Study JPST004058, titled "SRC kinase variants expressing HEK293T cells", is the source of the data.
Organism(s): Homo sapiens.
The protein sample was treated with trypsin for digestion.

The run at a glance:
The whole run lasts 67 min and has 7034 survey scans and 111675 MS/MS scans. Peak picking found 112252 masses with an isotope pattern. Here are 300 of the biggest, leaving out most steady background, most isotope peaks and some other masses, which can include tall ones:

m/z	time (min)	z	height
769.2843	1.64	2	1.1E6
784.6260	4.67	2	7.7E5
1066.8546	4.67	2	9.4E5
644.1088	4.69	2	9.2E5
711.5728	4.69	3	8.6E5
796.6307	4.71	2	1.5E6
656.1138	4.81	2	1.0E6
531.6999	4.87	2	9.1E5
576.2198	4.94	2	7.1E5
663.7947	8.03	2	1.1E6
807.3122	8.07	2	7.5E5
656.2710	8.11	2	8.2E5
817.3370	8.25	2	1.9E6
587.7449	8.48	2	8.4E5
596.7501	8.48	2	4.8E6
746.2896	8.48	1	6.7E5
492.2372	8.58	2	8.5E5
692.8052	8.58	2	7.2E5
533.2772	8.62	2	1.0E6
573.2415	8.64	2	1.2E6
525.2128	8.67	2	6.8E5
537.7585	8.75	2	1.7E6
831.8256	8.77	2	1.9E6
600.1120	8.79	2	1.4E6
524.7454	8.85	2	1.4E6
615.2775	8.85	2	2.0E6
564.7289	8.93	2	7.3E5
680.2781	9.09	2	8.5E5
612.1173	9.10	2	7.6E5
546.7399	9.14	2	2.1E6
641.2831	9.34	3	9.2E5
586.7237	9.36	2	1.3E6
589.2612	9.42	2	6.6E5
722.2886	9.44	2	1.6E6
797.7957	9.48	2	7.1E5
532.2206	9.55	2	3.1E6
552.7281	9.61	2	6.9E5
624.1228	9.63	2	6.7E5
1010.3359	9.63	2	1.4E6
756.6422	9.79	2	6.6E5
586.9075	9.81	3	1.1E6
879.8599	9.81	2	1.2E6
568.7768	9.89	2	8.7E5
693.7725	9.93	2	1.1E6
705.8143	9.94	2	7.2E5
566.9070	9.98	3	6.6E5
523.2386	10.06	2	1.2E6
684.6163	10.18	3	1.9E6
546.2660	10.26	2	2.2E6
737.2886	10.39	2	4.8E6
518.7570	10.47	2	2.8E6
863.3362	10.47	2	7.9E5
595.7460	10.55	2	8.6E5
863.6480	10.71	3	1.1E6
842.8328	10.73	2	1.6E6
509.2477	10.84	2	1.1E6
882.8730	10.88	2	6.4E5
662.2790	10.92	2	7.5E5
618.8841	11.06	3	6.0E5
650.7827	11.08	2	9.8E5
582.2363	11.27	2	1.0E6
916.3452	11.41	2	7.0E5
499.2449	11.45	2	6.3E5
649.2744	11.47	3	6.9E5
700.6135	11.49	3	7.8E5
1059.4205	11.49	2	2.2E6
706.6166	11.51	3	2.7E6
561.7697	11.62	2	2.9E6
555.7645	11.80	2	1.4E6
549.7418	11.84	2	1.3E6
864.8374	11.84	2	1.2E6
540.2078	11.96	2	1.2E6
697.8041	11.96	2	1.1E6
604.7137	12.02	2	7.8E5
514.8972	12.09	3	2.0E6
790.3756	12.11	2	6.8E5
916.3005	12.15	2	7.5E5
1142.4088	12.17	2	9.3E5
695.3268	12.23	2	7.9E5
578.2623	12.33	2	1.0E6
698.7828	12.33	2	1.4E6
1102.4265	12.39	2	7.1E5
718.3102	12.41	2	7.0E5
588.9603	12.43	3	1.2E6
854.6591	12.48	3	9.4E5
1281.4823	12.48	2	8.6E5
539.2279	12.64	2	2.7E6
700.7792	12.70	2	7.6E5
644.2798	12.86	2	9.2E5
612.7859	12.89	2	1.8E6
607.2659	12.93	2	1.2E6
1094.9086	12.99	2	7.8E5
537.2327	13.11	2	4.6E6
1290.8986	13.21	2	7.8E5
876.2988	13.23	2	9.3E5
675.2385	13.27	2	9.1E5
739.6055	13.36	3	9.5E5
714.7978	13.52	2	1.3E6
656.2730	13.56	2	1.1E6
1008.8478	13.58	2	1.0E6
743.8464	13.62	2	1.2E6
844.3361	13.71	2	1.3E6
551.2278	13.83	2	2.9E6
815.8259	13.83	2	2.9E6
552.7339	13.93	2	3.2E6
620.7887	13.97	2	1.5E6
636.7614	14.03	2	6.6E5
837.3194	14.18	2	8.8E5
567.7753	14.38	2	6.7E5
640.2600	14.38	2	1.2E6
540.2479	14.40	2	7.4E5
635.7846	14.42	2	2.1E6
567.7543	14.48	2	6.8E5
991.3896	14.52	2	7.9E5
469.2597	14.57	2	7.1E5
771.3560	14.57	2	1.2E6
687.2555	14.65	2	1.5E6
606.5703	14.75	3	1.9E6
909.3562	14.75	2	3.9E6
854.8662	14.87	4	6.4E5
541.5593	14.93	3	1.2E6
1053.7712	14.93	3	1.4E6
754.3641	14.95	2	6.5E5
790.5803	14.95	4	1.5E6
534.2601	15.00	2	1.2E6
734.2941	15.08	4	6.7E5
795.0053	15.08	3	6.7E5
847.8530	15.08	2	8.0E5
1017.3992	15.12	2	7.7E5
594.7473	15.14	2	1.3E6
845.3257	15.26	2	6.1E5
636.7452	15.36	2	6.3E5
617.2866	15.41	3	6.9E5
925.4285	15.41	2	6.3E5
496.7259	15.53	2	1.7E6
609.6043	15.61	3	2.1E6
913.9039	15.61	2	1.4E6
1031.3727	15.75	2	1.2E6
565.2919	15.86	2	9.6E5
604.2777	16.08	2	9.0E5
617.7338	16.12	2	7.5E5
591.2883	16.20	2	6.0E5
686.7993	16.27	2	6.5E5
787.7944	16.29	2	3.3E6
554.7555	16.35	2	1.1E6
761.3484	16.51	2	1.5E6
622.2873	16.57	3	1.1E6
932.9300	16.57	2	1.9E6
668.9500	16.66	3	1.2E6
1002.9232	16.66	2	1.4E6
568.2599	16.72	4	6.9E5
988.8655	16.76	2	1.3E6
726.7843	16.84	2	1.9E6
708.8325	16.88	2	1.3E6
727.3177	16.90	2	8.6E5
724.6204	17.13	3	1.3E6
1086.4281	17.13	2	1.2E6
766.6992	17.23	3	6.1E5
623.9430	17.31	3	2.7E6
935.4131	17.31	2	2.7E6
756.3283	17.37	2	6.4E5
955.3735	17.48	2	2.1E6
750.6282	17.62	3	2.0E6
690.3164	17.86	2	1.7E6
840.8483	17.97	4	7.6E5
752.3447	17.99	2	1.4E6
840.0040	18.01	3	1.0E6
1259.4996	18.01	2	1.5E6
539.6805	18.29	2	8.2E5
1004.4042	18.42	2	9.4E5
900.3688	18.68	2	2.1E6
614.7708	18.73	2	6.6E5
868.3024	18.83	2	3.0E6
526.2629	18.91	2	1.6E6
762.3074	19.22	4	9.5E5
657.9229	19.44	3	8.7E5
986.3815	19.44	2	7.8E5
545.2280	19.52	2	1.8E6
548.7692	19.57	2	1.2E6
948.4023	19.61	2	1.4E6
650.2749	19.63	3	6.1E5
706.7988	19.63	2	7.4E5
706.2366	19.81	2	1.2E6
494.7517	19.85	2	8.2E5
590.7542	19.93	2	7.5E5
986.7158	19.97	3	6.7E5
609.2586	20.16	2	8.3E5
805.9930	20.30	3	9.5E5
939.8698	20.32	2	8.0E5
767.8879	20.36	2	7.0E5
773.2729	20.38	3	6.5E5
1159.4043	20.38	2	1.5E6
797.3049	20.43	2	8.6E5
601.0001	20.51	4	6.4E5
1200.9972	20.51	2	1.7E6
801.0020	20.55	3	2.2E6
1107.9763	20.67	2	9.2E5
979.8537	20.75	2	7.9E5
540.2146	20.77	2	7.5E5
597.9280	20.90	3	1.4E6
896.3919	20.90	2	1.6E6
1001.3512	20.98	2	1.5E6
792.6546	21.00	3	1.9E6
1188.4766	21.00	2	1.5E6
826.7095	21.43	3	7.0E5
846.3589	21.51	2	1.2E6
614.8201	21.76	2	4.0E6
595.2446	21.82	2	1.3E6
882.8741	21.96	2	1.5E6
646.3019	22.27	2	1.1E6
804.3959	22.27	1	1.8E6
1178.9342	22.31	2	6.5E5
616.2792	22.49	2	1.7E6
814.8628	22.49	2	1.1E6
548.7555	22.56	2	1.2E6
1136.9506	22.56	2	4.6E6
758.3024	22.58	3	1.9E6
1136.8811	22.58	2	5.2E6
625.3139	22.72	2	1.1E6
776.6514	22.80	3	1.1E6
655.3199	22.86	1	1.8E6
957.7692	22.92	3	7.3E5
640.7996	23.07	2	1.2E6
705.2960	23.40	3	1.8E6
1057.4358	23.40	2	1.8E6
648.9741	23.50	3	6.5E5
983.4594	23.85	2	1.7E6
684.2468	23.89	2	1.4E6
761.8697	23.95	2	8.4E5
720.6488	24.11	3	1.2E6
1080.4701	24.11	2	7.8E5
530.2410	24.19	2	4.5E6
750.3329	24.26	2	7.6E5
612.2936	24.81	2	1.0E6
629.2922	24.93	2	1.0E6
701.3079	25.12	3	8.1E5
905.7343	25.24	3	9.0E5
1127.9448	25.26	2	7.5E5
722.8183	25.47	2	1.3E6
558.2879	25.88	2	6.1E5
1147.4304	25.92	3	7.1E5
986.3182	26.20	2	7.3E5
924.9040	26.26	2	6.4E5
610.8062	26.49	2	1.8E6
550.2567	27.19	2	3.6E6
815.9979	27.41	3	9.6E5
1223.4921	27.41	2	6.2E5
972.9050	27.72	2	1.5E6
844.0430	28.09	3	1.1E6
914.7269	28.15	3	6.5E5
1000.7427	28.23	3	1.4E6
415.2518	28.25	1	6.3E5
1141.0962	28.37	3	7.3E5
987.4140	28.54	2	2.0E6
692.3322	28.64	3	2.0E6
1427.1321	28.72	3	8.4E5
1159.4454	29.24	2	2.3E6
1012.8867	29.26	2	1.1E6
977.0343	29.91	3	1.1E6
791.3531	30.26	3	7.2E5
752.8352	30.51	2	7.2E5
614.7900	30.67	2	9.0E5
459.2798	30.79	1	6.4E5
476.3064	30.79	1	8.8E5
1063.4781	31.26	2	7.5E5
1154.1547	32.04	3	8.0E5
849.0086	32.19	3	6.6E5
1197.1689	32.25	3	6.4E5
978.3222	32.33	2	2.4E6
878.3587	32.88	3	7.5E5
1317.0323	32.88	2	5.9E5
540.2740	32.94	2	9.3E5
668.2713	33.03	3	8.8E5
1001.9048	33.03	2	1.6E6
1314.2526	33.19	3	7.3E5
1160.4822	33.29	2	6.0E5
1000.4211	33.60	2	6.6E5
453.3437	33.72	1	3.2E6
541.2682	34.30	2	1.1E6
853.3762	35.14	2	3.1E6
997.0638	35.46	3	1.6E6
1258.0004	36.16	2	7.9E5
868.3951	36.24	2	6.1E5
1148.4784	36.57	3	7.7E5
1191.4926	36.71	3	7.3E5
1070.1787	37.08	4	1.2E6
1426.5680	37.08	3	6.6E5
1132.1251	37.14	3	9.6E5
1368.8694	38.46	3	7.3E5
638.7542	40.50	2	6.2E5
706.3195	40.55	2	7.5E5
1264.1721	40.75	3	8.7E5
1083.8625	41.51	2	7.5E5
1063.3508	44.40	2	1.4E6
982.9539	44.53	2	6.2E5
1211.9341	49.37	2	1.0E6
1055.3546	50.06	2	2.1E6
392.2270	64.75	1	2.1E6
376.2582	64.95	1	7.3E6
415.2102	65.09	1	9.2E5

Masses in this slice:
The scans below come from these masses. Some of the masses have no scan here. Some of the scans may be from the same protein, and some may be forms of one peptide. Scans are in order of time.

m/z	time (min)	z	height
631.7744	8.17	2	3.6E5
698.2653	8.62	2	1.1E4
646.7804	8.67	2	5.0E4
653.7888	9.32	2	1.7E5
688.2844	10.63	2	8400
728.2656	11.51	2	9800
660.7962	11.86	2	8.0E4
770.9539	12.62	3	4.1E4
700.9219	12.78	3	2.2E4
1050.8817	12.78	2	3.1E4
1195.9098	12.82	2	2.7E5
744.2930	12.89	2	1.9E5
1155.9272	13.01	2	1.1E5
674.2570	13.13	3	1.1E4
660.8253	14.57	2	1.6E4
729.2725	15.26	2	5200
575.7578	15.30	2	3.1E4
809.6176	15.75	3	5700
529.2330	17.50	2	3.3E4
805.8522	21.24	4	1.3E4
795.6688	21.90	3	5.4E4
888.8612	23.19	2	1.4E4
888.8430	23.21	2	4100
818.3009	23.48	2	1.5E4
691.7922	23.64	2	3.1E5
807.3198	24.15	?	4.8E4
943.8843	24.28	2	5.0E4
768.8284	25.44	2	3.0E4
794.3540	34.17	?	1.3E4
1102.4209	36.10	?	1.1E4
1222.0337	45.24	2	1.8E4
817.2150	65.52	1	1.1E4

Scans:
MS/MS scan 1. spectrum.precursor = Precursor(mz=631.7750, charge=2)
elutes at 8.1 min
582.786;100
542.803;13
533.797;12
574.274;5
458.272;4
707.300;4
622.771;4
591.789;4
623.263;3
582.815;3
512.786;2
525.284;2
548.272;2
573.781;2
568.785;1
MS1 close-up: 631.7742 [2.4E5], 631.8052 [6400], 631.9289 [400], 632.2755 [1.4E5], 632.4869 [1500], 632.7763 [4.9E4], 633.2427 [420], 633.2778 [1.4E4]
Plausible peptides:
1. S[Phospho]RSRAS[Phospho]PVSR, probability 45%
2. SRS[Phospho]RAS[Phospho]PVSR, probability 10%
Localization is not certain.
Source protein: Serine/arginine repetitive matrix protein 2 (SRRM2, Q9UQ35), if the peptide is right
Fragment assignments (top candidate):
precursor-H3PO4 2+ 582.786
y4 458.272
b6-H3PO4 707.300
precursor-H2O 2+ 622.771
precursor-NH3 2+ 623.263
y9 2+ 548.272

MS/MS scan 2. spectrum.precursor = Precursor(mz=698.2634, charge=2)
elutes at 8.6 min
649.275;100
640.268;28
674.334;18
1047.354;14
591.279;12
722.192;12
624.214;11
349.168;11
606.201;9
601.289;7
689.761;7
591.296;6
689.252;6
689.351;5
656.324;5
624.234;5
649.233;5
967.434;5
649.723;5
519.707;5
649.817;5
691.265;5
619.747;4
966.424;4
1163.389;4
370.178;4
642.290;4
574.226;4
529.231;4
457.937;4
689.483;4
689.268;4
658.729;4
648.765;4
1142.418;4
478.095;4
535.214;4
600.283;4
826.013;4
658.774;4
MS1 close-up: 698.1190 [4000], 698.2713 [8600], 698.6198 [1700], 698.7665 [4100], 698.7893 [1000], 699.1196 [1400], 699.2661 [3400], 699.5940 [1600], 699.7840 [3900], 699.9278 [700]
Plausible peptides:
1. SRS[Phospho]GSS[Phospho]PEVDSK, probability 35%
2. S[Phospho]RSGSS[Phospho]PEVDSK, probability 30%
3. SRSGS[Phospho]S[Phospho]PEVDSK, probability 10%
4. SRS[Phospho]GS[Phospho]SPEVDSK, probability 5%
Localization is not certain.
Source protein: Serine/arginine repetitive matrix protein 2 (SRRM2, Q9UQ35), if the peptide is right
Fragment assignments (top candidate):
precursor-H3PO4 2+ 649.275
y6 674.334
b9 1047.354
b6 722.192
b6-H3PO4 624.214
y3 349.168
precursor-NH3 2+ 689.761
precursor-H2O 2+ 689.252
y6-H2O 656.324
b4-H3PO4 370.178

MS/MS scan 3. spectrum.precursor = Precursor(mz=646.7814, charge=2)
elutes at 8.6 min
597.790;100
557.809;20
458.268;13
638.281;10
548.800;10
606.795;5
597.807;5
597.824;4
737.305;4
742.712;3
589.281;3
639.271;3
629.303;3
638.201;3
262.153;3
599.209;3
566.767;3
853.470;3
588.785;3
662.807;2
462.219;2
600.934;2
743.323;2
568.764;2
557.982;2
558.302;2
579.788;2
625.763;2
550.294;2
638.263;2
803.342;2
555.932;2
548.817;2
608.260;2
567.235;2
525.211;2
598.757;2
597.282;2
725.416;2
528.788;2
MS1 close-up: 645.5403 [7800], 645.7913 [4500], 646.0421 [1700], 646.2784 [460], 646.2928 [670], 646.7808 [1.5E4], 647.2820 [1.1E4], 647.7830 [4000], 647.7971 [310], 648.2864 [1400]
Plausible peptides:
1. SRS[Phospho]RTS[Phospho]PVSR, probability 50%
2. S[Phospho]RSRTS[Phospho]PVSR, probability 25%
3. SRSRT[Phospho]S[Phospho]PVSR, probability 10%
Localization is not certain.
Source protein: Serine/arginine repetitive matrix protein 2 (SRRM2, Q9UQ35)
Fragment assignments (top candidate):
precursor-H3PO4 2+ 597.790
y4 458.268
b6-H3PO4 737.305
y2 262.153
precursor-NH3 2+ 638.263
b4 567.235
y8 2+ 525.211

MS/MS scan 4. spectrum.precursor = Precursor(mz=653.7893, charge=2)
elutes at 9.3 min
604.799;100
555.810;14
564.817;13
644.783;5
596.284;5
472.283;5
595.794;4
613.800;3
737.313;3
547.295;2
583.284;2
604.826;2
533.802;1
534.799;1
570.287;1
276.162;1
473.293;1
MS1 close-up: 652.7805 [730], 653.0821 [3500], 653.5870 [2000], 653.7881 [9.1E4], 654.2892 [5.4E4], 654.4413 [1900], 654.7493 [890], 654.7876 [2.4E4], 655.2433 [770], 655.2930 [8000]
Plausible peptides:
1. S[Phospho]RSRTS[Phospho]PVTR, probability 60%
2. SRS[Phospho]RTS[Phospho]PVTR, probability 10%
3. S[Phospho]RS[Phospho]RTSPVTR, probability 5%
Localization is not certain.
Source protein: Serine/arginine repetitive matrix protein 2 (SRRM2, Q9UQ35), if the peptide is right
Fragment assignments (top candidate):
precursor-H3PO4 2+ 604.799
precursor-H2O 2+ 644.783
y4 472.283
b6-H3PO4 737.313
y9 2+ 570.287
y2 276.162

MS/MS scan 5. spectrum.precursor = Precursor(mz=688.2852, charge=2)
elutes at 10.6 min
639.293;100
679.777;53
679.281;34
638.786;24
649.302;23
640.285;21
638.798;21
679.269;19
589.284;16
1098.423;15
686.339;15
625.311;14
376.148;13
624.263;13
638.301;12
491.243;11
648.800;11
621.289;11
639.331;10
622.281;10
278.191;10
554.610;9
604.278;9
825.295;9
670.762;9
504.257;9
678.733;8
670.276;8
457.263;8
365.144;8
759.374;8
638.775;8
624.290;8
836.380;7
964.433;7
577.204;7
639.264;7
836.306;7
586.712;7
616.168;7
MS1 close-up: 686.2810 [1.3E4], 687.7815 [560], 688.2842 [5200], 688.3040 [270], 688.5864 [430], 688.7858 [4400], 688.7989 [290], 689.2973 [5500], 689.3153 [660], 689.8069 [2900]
Plausible peptides:
1. ERSS[Phospho]SASSPEMK, probability 40%
2. ERS[Phospho]SSASSPEMK, probability 35%
Localization is not certain.
Source protein: Serine/arginine repetitive matrix protein 2 (SRRM2, Q9UQ35), if the peptide is right
Fragment assignments (top candidate):
precursor-H3PO4 2+ 639.293
precursor-NH3 2+ 679.777
precursor-H2O 2+ 679.281
b10 1098.423
y4 504.257
y8 836.380

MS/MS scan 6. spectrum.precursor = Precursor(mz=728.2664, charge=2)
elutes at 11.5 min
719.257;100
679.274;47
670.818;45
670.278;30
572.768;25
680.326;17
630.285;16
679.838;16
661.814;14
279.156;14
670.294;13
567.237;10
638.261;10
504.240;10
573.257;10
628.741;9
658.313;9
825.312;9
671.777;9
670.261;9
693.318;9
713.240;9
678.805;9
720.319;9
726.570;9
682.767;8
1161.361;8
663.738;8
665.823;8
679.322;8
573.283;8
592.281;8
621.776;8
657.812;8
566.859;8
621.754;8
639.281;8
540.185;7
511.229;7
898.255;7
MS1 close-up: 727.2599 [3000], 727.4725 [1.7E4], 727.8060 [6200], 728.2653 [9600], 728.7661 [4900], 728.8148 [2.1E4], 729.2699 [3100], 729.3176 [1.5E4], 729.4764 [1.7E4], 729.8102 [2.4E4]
Plausible peptides:
1. ERSS[Phospho]SASS[Phospho]PEMK, probability 20%
2. ERS[Phospho]SSASS[Phospho]PEMK, probability 15%
3. ERSS[Phospho]SAS[Phospho]SPEMK, probability 10%
4. ERSS[Phospho]S[Phospho]ASSPEMK, probability 10%
Localization is not certain.
Source protein: Serine/arginine repetitive matrix protein 2 (SRRM2, Q9UQ35), if the peptide is right
Fragment assignments (top candidate):
precursor-H2O 2+ 719.257
precursor-H3PO4 2+ 679.274
y4 504.240
b10-NH3 1161.361
y11 2+ 663.738
b4 540.185

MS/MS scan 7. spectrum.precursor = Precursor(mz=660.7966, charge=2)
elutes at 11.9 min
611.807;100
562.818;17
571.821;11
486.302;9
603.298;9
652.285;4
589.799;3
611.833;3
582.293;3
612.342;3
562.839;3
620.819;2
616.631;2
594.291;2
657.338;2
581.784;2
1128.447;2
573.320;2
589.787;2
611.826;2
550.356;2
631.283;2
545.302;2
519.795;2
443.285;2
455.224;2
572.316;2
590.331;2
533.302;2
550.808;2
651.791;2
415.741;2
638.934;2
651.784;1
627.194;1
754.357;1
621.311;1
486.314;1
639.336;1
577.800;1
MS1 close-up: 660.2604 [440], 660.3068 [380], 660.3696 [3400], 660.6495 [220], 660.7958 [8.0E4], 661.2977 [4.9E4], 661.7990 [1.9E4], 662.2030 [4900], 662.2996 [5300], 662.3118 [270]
Plausible peptides:
1. S[Phospho]RSRTS[Phospho]PITR, probability 35%
2. SRS[Phospho]RTS[Phospho]PITR, probability 15%
Localization is not certain.
Source protein: Serine/arginine repetitive matrix protein 2 (SRRM2, Q9UQ35), if the peptide is right
Fragment assignments (top candidate):
precursor-H3PO4 2+ 611.807
y4 486.302
precursor-NH3 2+ 652.285
b9-H2O 1128.447
precursor-H2O 2+ 651.791
y6 754.357

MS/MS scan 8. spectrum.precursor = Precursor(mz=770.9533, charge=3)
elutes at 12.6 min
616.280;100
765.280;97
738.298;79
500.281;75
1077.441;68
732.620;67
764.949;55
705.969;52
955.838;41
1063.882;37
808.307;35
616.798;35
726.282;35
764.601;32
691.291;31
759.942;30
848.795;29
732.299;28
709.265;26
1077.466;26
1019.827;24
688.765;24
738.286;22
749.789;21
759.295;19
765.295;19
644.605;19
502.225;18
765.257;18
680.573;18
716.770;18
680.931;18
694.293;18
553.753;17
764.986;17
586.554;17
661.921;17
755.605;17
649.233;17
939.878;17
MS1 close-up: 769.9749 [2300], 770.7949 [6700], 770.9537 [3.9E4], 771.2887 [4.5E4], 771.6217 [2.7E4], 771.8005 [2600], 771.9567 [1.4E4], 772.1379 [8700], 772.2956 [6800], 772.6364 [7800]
Plausible peptides: no confident match

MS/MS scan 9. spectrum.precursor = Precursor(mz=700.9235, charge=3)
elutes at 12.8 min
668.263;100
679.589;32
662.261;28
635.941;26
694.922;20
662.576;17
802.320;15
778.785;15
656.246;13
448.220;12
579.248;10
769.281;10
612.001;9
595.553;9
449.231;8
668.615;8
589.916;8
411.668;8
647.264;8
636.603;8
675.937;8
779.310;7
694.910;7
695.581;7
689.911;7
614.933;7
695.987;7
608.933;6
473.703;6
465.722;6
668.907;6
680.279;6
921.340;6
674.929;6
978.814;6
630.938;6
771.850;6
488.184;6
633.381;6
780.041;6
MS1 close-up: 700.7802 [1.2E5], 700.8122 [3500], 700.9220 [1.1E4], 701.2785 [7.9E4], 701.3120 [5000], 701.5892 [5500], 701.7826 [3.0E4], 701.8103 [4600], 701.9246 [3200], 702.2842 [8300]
Plausible peptides:
1. DGSGT[Phospho]PSRHS[Phospho]LSGSS[Phospho]PGM[Oxidation]K, probability 15%
2. DGSGT[Phospho]PSRHSLS[Phospho]GSS[Phospho]PGM[Oxidation]K, probability 15%
3. DGSGT[Phospho]PSRHSLSGS[Phospho]S[Phospho]PGM[Oxidation]K, probability 10%
4. DGSGT[Phospho]PSRHS[Phospho]LS[Phospho]GSSPGM[Oxidation]K, probability 5%
Localization is not certain.
Source protein: Serine/arginine repetitive matrix protein 2 (SRRM2, Q9UQ35), if the peptide is right
Fragment assignments (top candidate):
precursor-H3PO4 3+ 668.263
precursor-CH4SO 3+ 679.589
precursor-H2O 3+ 694.922
y18 3+ 662.576
y14 2+ 802.320
y4 448.220
b11-H3PO4 2+ 579.248
y16 2+ 921.340
b9 2+ 488.184

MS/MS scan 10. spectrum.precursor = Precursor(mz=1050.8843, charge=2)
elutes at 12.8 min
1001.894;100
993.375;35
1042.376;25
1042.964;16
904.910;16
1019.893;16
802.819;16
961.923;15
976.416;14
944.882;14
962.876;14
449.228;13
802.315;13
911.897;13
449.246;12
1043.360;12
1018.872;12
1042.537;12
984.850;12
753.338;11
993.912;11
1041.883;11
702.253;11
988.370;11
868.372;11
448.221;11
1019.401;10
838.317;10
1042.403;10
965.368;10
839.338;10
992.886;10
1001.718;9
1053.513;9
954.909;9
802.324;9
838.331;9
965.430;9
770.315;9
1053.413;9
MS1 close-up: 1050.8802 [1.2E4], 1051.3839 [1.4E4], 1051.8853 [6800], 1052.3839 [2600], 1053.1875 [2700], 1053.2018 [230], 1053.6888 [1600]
Plausible peptides:
1. DGSGT[Phospho]PSRHS[Phospho]LSGSS[Phospho]PGM[Oxidation]K, probability 15%
2. DGSGT[Phospho]PSRHSLS[Phospho]GSS[Phospho]PGM[Oxidation]K, probability 10%
3. DGS[Phospho]GTPSRHS[Phospho]LSGSS[Phospho]PGM[Oxidation]K, probability 5%
4. DGSGT[Phospho]PSRHSLSGS[Phospho]S[Phospho]PGM[Oxidation]K, probability 5%
Localization is not certain.
Source protein: Serine/arginine repetitive matrix protein 2 (SRRM2, Q9UQ35), if the peptide is right
Fragment assignments (top candidate):
precursor-H3PO4 2+ 1001.894
y18 2+ 993.375
precursor-NH3 2+ 1042.376
y14 2+ 13C 802.819
y18-NH3 2+ 984.850
y14-H3PO4 2+ 753.338
precursor-H2O 2+ 1041.883
y6 702.253
y4 448.221
b8 838.317
y14 2+ 802.324

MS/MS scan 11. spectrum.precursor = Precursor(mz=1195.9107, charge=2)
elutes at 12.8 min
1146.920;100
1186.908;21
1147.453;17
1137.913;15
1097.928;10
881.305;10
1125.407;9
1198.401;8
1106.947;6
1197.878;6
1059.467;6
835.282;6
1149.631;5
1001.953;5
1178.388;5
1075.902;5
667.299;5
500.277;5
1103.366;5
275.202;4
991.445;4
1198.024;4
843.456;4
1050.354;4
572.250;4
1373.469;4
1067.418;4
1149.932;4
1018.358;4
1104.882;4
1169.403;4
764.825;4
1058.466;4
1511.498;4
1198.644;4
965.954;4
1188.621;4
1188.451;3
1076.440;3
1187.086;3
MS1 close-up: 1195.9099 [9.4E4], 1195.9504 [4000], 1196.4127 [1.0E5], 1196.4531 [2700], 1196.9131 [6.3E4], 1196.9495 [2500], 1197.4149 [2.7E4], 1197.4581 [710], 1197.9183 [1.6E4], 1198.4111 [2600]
Plausible peptides: no peptide assigned

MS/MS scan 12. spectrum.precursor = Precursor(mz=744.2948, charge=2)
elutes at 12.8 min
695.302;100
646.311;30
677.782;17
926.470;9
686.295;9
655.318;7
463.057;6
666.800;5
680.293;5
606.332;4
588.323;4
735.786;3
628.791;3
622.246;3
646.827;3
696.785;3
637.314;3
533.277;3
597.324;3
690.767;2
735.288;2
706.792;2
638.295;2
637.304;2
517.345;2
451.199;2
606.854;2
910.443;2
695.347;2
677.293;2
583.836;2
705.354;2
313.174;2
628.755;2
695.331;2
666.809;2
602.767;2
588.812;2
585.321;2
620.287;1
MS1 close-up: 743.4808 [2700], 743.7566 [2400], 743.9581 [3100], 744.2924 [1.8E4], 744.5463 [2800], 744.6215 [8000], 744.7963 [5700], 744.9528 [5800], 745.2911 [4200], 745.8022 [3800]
Plausible peptides:
1. S[Phospho]SRS[Phospho]S[Phospho]PELTRK, probability 15%
2. S[Phospho]S[Phospho]RSS[Phospho]PELTRK, probability 15%
3. SS[Phospho]RS[Phospho]S[Phospho]PELTRK, probability 10%
Localization is not certain.
Source protein: Serine/arginine repetitive matrix protein 2 (SRRM2, Q9UQ35), if the peptide is right
Fragment assignments (top candidate):
precursor-H3PO4 2+ 695.302
precursor-NH3 2+ 735.786
b10-H3PO4 2+ 622.246
precursor-H2O 2+ 735.288
y4 517.345
y7 910.443

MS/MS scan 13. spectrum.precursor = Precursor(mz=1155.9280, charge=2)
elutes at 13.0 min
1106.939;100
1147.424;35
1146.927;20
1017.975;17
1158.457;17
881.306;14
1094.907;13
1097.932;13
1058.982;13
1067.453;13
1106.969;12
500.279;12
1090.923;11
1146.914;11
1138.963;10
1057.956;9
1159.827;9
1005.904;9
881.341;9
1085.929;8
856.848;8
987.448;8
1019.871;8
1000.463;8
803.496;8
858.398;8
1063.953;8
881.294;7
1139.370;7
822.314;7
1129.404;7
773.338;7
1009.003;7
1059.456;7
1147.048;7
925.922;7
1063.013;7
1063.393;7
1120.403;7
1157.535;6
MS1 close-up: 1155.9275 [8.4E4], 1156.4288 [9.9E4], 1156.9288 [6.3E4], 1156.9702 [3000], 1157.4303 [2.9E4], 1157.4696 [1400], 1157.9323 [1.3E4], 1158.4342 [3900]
Plausible peptides:
1. GQSQTS[Phospho]PDHRS[Phospho]DTSS[Phospho]PEVR, probability 15%
2. GQSQTS[Phospho]PDHRSDTS[Phospho]S[Phospho]PEVR, probability 10%
3. GQSQTS[Phospho]PDHRSDT[Phospho]SS[Phospho]PEVR, probability 5%
Localization is not certain.
Source protein: Serine/arginine repetitive matrix protein 2 (SRRM2, Q9UQ35), if the peptide is right
Fragment assignments (top candidate):
precursor-H3PO4 2+ 1106.939
precursor-NH3 2+ 1147.424
b8 881.306
y4 500.279
precursor-H2O 2+ 1146.914
y16 2+ 1019.871
y17 2+ 1063.393

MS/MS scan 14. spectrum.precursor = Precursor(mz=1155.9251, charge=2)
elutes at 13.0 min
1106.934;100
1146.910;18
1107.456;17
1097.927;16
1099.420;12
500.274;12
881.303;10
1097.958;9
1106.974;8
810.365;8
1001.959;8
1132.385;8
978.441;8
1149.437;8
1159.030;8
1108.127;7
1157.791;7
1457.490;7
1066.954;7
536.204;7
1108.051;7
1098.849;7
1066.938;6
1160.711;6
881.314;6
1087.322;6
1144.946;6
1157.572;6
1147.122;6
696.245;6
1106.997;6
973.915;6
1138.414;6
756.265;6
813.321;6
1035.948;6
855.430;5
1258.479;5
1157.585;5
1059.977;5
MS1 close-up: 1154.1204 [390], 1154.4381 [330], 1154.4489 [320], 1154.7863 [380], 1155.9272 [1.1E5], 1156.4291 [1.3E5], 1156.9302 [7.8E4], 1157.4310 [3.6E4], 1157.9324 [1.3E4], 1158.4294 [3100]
Plausible peptides: no confident match

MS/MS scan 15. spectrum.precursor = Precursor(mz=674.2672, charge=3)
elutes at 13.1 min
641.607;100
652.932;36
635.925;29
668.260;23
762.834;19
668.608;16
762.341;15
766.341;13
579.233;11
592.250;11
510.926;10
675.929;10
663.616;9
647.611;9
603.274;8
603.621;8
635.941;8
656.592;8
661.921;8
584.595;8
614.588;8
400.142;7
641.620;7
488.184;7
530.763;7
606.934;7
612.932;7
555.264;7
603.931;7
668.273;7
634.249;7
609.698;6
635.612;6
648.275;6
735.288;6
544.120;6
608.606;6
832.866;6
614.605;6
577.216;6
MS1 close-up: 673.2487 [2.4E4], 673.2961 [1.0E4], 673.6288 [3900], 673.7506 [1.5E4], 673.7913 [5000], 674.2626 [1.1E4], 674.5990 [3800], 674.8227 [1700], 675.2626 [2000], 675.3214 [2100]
Plausible peptides:
1. DGSGT[Phospho]PSRHS[Phospho]LSGSSPGM[Oxidation]K, probability 25%
2. DGS[Phospho]GTPSRHS[Phospho]LSGSSPGM[Oxidation]K, probability 15%
3. DGSGT[Phospho]PS[Phospho]RHSLSGSSPGM[Oxidation]K, probability 10%
4. DGS[Phospho]GTPS[Phospho]RHSLSGSSPGM[Oxidation]K, probability 5%
Localization is not certain.
Source protein: Serine/arginine repetitive matrix protein 2 (SRRM2, Q9UQ35), if the peptide is right
Fragment assignments (top candidate):
precursor-H3PO4 3+ 641.607
precursor-CH4SO 3+ 652.932
y18 3+ 635.925
precursor-H2O 3+ 668.260
y14 2+ 762.341
y8 766.341
b11-H3PO4 2+ 579.233
y11 2+ 592.250
b5-H3PO4 400.142
b9 2+ 488.184

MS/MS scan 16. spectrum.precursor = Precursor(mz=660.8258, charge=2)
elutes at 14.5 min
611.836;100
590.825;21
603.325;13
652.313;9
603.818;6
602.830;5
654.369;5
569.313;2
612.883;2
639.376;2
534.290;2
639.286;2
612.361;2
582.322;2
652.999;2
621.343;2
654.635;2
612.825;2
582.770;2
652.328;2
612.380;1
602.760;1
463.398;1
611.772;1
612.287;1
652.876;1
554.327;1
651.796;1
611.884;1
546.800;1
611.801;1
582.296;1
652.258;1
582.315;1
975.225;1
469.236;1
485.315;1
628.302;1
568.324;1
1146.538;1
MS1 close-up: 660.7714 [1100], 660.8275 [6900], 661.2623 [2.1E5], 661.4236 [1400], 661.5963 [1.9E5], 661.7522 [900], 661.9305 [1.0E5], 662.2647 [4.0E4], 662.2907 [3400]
Plausible peptides:
1. DTLRT[Phospho]PPRER, probability 85%
Source protein: Serine/arginine repetitive matrix protein 2 (SRRM2, Q9UQ35)
Fragment assignments:
precursor-H3PO4 2+ 611.836
precursor-NH3 2+ 652.313
y5 654.369
b5-H3PO4 569.313
y9-H3PO4 2+ 554.327
b4-NH3 469.236
b9 1146.538

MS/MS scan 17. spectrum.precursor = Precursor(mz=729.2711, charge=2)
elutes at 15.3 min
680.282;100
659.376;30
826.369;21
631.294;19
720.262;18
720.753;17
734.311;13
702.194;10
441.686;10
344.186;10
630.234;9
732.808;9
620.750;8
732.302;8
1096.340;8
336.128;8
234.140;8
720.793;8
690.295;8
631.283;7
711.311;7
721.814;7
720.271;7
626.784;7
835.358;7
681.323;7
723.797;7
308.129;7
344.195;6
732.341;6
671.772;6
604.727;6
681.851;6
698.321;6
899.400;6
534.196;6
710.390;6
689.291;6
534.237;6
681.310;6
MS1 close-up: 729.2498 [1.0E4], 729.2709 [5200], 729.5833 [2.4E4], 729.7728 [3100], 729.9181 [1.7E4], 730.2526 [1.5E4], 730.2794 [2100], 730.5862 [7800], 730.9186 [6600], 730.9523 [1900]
Plausible peptides:
1. [Gln->pyro-Glu]-QSHS[Phospho]ES[Phospho]PSLQSK, probability 85%
Source protein: Serine/arginine repetitive matrix protein 2 (SRRM2, Q9UQ35)
Fragment assignments:
precursor-H3PO4 2+ 680.282
y6 659.376
y7 826.369
precursor-H2O 2+ 720.262
precursor-NH3 2+ 720.753
y10 2+ 630.234
b9 1096.340
b3 336.128
y3-H2O 344.195
b5-H3PO4 534.196

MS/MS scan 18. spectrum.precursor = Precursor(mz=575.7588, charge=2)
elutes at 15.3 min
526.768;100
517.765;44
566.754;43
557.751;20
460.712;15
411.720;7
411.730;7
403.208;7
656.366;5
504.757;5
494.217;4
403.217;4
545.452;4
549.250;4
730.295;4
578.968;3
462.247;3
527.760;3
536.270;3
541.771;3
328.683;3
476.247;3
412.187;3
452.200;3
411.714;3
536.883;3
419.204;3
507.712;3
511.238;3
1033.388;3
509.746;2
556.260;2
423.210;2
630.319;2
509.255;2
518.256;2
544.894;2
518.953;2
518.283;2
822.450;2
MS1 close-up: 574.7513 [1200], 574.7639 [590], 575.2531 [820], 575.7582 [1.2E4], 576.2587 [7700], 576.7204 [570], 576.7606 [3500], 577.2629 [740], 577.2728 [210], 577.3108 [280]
Plausible peptides:
1. ETPS[Phospho]PRPMR, probability 99%
Source protein: Serine/arginine repetitive matrix protein 2 (SRRM2, Q9UQ35)
Fragment assignments:
precursor-H3PO4 2+ 526.768
precursor-H2O 2+ 566.754
y7 2+ 460.712
y7-H3PO4 2+ 411.720
y3 403.208
y5 656.366
b5-H3PO4 494.217
b6-H2O 730.295
y8-H3PO4 2+ 462.247
y5 2+ 328.683
y6 2+ 412.187
y7-NH3 2+ 452.200
y8 2+ 511.238
y7-H3PO4 822.450

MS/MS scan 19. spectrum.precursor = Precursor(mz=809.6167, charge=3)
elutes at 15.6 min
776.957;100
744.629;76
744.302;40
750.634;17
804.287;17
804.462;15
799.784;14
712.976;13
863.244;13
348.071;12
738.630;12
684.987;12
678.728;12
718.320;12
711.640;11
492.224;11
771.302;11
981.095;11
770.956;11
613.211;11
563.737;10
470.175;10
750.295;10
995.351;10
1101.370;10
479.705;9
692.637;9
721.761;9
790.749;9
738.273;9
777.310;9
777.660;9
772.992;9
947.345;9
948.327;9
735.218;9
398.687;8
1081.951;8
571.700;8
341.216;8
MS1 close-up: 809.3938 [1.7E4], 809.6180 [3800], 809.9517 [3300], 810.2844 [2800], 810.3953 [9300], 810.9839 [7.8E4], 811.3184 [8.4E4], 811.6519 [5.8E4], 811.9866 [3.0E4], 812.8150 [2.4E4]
Plausible peptides: unidentified

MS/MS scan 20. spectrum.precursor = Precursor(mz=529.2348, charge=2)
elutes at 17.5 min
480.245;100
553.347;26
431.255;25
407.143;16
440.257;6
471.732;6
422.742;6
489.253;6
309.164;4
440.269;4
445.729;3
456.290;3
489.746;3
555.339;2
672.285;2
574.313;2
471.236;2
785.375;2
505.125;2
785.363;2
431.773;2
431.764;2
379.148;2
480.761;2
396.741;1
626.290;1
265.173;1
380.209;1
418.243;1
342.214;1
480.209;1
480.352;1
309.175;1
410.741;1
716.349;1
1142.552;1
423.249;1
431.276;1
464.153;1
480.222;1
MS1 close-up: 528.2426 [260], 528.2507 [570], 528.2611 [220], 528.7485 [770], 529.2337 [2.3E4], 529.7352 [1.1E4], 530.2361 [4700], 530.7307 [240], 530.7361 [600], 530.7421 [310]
Plausible peptides:
1. S[Phospho]RT[Phospho]PPAIR, probability 99%
Source protein: Serine/arginine repetitive matrix protein 2 (SRRM2, Q9UQ35)
Fragment assignments:
precursor-H3PO4 2+ 480.245
y5 553.347
b3-H3PO4 407.143
y7 2+ 445.729
y4 456.290
b6-H3PO4 672.285
b7-H3PO4 785.375
b3 505.125
y7-H3PO4 2+ 396.741
y3-NH3 342.214
y6-H2O 716.349

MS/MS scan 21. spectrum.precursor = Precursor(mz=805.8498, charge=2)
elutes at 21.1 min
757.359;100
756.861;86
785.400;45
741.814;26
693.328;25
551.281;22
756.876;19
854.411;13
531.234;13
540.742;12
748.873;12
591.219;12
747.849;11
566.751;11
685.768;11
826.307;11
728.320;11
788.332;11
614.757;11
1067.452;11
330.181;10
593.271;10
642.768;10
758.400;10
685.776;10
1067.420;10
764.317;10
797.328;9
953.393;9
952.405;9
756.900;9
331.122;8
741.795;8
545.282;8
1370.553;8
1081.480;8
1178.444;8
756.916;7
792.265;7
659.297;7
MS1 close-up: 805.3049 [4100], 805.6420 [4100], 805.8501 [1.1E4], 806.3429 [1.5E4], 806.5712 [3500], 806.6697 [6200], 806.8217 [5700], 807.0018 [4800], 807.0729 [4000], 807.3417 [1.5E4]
Plausible peptides:
1. GALSSQDS[Phospho]PHFQEK, probability 90%
Source protein: Zinc finger protein 286A (ZNF286A, Q9HBT8)
Fragment assignments:
precursor-H3PO4 2+ 756.861
y6 785.400
y12 2+ 741.814
y4 551.281
y7-H3PO4 854.411
b8 826.307
b8-H3PO4 728.320
y8 1067.420
precursor-NH3 2+ 797.328
y7 952.405
y9-NH3 1178.444
b7 659.297

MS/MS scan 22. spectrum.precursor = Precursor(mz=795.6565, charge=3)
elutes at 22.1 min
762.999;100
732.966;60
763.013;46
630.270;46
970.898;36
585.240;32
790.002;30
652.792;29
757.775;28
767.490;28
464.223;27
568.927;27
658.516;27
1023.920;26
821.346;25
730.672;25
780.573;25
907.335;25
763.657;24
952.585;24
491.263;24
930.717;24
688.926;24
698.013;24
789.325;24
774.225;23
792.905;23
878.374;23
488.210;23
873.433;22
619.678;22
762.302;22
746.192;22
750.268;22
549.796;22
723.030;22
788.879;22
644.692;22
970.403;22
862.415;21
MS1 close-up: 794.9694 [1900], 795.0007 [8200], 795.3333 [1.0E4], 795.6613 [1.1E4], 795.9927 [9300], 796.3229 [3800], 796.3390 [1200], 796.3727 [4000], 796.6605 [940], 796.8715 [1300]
Plausible peptides: unidentified

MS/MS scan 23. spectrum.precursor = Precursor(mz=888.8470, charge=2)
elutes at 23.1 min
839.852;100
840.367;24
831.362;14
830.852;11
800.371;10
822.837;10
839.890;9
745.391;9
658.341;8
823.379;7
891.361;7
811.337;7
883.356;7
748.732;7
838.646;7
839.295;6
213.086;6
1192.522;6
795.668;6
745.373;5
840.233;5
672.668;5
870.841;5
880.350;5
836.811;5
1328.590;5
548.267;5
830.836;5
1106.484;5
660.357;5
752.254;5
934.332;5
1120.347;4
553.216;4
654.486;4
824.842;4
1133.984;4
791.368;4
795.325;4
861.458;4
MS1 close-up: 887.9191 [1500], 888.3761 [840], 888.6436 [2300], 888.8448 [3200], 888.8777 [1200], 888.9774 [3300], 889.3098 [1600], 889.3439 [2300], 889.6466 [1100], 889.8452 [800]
Plausible peptides:
1. S[Phospho]SGHSSS[Phospho]ELSPDAVEK, probability 15%
2. S[Phospho]SGHS[Phospho]SSELSPDAVEK, probability 15%
3. S[Phospho]SGHSS[Phospho]SELSPDAVEK, probability 10%
4. S[Phospho]S[Phospho]GHSSSELSPDAVEK, probability 5%
Localization is not certain.
Source protein: Serine/arginine repetitive matrix protein 2 (SRRM2, Q9UQ35), if the peptide is right
Fragment assignments (top candidate):
precursor-H3PO4 2+ 839.852
y6 658.341
y7 745.373
b9-H3PO4 934.332

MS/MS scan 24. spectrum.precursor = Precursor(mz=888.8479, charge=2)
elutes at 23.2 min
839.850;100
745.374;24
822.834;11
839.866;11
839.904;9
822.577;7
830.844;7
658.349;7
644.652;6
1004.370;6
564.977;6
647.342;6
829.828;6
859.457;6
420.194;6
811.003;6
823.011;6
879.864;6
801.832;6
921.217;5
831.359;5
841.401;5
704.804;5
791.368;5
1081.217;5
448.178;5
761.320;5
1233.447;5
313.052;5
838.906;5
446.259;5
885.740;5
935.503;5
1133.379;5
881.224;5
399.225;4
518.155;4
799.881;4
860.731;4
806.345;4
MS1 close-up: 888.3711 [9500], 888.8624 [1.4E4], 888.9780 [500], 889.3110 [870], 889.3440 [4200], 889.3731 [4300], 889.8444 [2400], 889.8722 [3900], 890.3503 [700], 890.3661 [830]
Plausible peptides:
1. S[Phospho]SGHSSS[Phospho]ELSPDAVEK, probability 10%
2. S[Phospho]SGHS[Phospho]SSELSPDAVEK, probability 10%
3. S[Phospho]SGHSS[Phospho]SELSPDAVEK, probability 5%
4. SSGHS[Phospho]S[Phospho]SELSPDAVEK, probability 5%
Localization is not certain.
Source protein: Serine/arginine repetitive matrix protein 2 (SRRM2, Q9UQ35), if the peptide is right
Fragment assignments (top candidate):
precursor-H3PO4 2+ 839.850
y7 745.374
y6 658.349
b12-H3PO4 1233.447
y4 446.259

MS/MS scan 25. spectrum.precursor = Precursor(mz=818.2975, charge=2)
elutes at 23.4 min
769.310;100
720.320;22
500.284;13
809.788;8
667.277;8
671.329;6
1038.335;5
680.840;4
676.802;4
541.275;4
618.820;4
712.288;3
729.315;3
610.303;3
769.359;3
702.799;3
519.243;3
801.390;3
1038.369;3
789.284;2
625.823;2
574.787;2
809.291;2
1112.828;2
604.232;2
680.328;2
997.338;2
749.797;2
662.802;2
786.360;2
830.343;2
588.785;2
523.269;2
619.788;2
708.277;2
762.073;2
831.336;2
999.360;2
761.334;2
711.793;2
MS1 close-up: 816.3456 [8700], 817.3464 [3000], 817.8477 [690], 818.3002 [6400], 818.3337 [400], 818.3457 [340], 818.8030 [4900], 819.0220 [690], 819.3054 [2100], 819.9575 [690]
Plausible peptides:
1. DS[Phospho]RSLS[Phospho]YS[Phospho]PVER, probability 50%
2. DSRS[Phospho]LS[Phospho]YS[Phospho]PVER, probability 35%
Localization is not certain.
Source protein: Serine/arginine repetitive matrix protein 2 (SRRM2, Q9UQ35)
Fragment assignments (top candidate):
precursor-H3PO4 2+ 769.310
y4 500.284
precursor-NH3 2+ 809.788
y5 667.277
b8-H3PO4 1038.335
b5-H3PO4 541.275
y11-H3PO4 2+ 13C 712.288
precursor-H2O 2+ 809.291
y7 997.338
y6 830.343
b6-H3PO4 708.277
y11-H3PO4 2+ 711.793

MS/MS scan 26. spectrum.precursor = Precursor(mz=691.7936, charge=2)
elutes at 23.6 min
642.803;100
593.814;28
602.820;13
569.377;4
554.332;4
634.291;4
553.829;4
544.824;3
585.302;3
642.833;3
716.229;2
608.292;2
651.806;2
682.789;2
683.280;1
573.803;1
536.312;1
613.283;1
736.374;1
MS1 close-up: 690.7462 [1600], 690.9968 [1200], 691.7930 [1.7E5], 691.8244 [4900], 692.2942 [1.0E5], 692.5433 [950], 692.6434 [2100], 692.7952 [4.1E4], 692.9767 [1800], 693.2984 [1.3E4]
Plausible peptides:
1. S[Phospho]RS[Phospho]RS[Phospho]PLAIR, probability 65%
Source protein: Serine/arginine repetitive matrix protein 2 (SRRM2, Q9UQ35), if the peptide is right
Fragment assignments:
precursor-H3PO4 2+ 642.803
y5 569.377
b5-H3PO4 716.229
y9 2+ 608.292
precursor-H2O 2+ 682.789
precursor-NH3 2+ 683.280
y6 736.374

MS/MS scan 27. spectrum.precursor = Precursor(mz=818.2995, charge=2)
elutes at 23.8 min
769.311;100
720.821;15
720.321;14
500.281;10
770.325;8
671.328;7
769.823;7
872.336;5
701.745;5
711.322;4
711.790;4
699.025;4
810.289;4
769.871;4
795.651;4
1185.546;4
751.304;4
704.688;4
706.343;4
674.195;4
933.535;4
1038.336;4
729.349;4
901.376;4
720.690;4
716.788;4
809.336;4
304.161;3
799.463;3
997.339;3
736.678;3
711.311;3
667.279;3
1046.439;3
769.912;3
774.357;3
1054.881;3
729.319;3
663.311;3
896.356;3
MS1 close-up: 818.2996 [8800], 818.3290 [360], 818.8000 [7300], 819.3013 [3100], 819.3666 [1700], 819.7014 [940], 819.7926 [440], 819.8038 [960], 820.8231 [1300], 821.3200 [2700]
Plausible peptides:
1. DS[Phospho]RSLS[Phospho]YS[Phospho]PVER, probability 25%
2. DSRS[Phospho]LS[Phospho]YS[Phospho]PVER, probability 20%
3. DS[Phospho]RSLSY[Phospho]S[Phospho]PVER, probability 10%
4. DSRS[Phospho]LSY[Phospho]S[Phospho]PVER, probability 10%
Localization is not certain.
Source protein: Serine/arginine repetitive matrix protein 2 (SRRM2, Q9UQ35), if the peptide is right
Fragment assignments (top candidate):
precursor-H3PO4 2+ 769.311
y4 500.281
y11-H3PO4 2+ 711.790
b8-H3PO4 1038.336
y2 304.161
y7 997.339
y5 667.279

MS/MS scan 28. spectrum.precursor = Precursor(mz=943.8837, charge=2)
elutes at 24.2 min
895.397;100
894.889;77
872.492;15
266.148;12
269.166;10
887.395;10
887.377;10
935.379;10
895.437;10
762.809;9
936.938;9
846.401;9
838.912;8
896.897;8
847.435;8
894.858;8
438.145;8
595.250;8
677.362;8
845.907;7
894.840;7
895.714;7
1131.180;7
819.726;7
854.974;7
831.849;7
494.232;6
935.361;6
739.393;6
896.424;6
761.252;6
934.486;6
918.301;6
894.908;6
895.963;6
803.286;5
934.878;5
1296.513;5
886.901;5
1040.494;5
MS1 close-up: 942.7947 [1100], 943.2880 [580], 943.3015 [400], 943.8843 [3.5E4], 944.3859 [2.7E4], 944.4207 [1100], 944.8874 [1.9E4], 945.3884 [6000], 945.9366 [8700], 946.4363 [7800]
Plausible peptides:
1. GGRS[Phospho]RS[Phospho]SS[Phospho]PVTELASR, probability 20%
2. GGRS[Phospho]RSS[Phospho]S[Phospho]PVTELASR, probability 15%
3. GGRSRS[Phospho]S[Phospho]S[Phospho]PVTELASR, probability 15%
Localization is not certain.
Source protein: Serine/arginine repetitive matrix protein 2 (SRRM2, Q9UQ35), if the peptide is right
Fragment assignments (top candidate):
precursor-H3PO4 2+ 13C 895.397
precursor-H3PO4 2+ 894.889
y8 872.492
precursor-H2O 2+ 13C 935.379
b4 438.145
precursor-NH3 2+ 935.361
b6 761.252
precursor-H2O 2+ 934.878

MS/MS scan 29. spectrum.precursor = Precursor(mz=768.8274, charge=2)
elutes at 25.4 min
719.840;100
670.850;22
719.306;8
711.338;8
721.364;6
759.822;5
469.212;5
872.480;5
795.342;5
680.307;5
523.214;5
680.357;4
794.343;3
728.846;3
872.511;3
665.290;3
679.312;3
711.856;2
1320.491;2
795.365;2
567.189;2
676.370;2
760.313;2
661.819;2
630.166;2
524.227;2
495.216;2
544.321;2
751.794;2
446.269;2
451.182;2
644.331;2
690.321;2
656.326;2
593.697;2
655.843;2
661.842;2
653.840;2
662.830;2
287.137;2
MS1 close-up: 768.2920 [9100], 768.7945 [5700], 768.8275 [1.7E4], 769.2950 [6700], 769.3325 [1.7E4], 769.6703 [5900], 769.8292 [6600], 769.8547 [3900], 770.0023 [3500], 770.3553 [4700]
Plausible peptides:
1. S[Phospho]RSSS[Phospho]PVTELASR, probability 40%
2. SRS[Phospho]SS[Phospho]PVTELASR, probability 15%
3. SRSS[Phospho]S[Phospho]PVTELASR, probability 15%
4. S[Phospho]RSS[Phospho]SPVTELASR, probability 10%
Localization is not certain.
Source protein: Serine/arginine repetitive matrix protein 2 (SRRM2, Q9UQ35), if the peptide is right
Fragment assignments (top candidate):
precursor-H3PO4 2+ 719.840
precursor-H2O 2+ 759.822
y8 872.480
b5-H3PO4 567.189
y6 676.370
precursor-NH3 2+ 760.313
y4 446.269

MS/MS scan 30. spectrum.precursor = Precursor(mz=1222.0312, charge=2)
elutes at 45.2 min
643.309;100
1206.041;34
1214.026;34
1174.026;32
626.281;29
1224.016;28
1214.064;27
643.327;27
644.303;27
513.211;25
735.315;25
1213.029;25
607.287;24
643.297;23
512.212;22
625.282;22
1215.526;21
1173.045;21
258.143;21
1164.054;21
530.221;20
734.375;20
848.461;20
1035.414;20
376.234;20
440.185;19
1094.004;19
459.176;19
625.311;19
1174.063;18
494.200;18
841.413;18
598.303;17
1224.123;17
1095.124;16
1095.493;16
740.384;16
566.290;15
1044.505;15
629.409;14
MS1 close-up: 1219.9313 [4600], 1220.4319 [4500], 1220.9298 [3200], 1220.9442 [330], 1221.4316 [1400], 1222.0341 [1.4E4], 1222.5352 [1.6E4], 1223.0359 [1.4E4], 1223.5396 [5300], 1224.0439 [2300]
Plausible peptides:
1. EQNSALPTSS[Phospho]QDEELMEVVEK, probability 40%
2. EQNSALPTS[Phospho]SQDEELMEVVEK, probability 30%
3. EQNSALPT[Phospho]SSQDEELMEVVEK, probability 20%
Localization is not certain.
Source protein: Serine/arginine repetitive matrix protein 2 (SRRM2, Q9UQ35)
Fragment assignments (top candidate):
b6 643.309
b6-NH3 626.281
precursor-H2O 2+ 1213.029
b5-H2O 512.212
b6-H2O 625.282
precursor-H3PO4 2+ 1173.045
y2-H2O 258.143
b5 530.221
y6 734.375
b4 459.176
b8 841.413
y19-H3PO4 2+ 1044.505

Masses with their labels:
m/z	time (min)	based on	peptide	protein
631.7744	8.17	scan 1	S[Phospho]RSRAS[Phospho]PVSR (only a guess)	SRRM2, if the peptide is right
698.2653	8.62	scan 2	SRS[Phospho]GSS[Phospho]PEVDSK (only a guess)	SRRM2, if the peptide is right
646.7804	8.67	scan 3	SRS[Phospho]RTS[Phospho]PVSR (site uncertain)	SRRM2
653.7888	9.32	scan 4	S[Phospho]RSRTS[Phospho]PVTR (uncertain)	SRRM2, if the peptide is right
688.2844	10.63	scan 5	ERSS[Phospho]SASSPEMK (only a guess)	SRRM2, if the peptide is right
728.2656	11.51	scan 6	ERSS[Phospho]SASS[Phospho]PEMK (only a guess)	SRRM2, if the peptide is right
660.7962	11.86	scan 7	S[Phospho]RSRTS[Phospho]PITR (only a guess)	SRRM2, if the peptide is right
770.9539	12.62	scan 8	unassigned	-
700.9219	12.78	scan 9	DGSGT[Phospho]PSRHS[Phospho]LSGSS[Phospho]PGM[Oxidation]K (only a guess)	SRRM2, if the peptide is right
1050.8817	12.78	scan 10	DGSGT[Phospho]PSRHS[Phospho]LSGSS[Phospho]PGM[Oxidation]K (only a guess)	SRRM2, if the peptide is right
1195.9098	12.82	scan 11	unassigned	-
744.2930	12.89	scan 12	S[Phospho]SRS[Phospho]S[Phospho]PELTRK (only a guess)	SRRM2, if the peptide is right
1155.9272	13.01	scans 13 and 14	GQSQTS[Phospho]PDHRS[Phospho]DTSS[Phospho]PEVR (only a guess)	SRRM2, if the peptide is right
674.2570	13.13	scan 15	DGSGT[Phospho]PSRHS[Phospho]LSGSSPGM[Oxidation]K (only a guess)	SRRM2, if the peptide is right
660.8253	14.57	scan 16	DTLRT[Phospho]PPRER	SRRM2
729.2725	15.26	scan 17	[Gln->pyro-Glu]-QSHS[Phospho]ES[Phospho]PSLQSK	SRRM2
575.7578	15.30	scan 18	ETPS[Phospho]PRPMR	SRRM2
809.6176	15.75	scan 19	unassigned	-
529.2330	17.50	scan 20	S[Phospho]RT[Phospho]PPAIR	SRRM2
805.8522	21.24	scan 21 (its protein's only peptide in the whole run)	GALSSQDS[Phospho]PHFQEK	ZNF286A (rests on one peptide)
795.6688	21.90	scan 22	unassigned	-
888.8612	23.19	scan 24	S[Phospho]SGHSSS[Phospho]ELSPDAVEK (only a guess)	SRRM2, if the peptide is right
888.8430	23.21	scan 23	S[Phospho]SGHSSS[Phospho]ELSPDAVEK (only a guess)	SRRM2, if the peptide is right
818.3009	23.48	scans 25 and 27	DS[Phospho]RSLS[Phospho]YS[Phospho]PVER (site uncertain)	SRRM2
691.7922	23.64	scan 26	S[Phospho]RS[Phospho]RS[Phospho]PLAIR (uncertain)	SRRM2, if the peptide is right
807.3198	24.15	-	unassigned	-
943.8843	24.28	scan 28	GGRS[Phospho]RS[Phospho]SS[Phospho]PVTELASR (only a guess)	SRRM2, if the peptide is right
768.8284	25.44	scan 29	S[Phospho]RSSS[Phospho]PVTELASR (only a guess)	SRRM2, if the peptide is right
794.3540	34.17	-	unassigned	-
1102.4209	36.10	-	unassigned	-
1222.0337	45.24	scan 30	EQNSALPTSS[Phospho]QDEELMEVVEK (site uncertain)	SRRM2
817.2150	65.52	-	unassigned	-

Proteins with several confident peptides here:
- Scans 3, 16, 17, 18, 20, 25 and 30: 7 peptides of Serine/arginine repetitive matrix protein 2 (SRRM2, Q9UQ35). These scans cover residues 1078-1089, 1204-1213, 1224-1244, 1888-1897, 2020-2027, 2687-2698 and 2737-2745 of its 2752 residues. Scans 1, 2, 4, 5, 6, 7, 9, 10, 12, 13, 15, 23, 24, 26, 27, 28 and 29 may belong here too.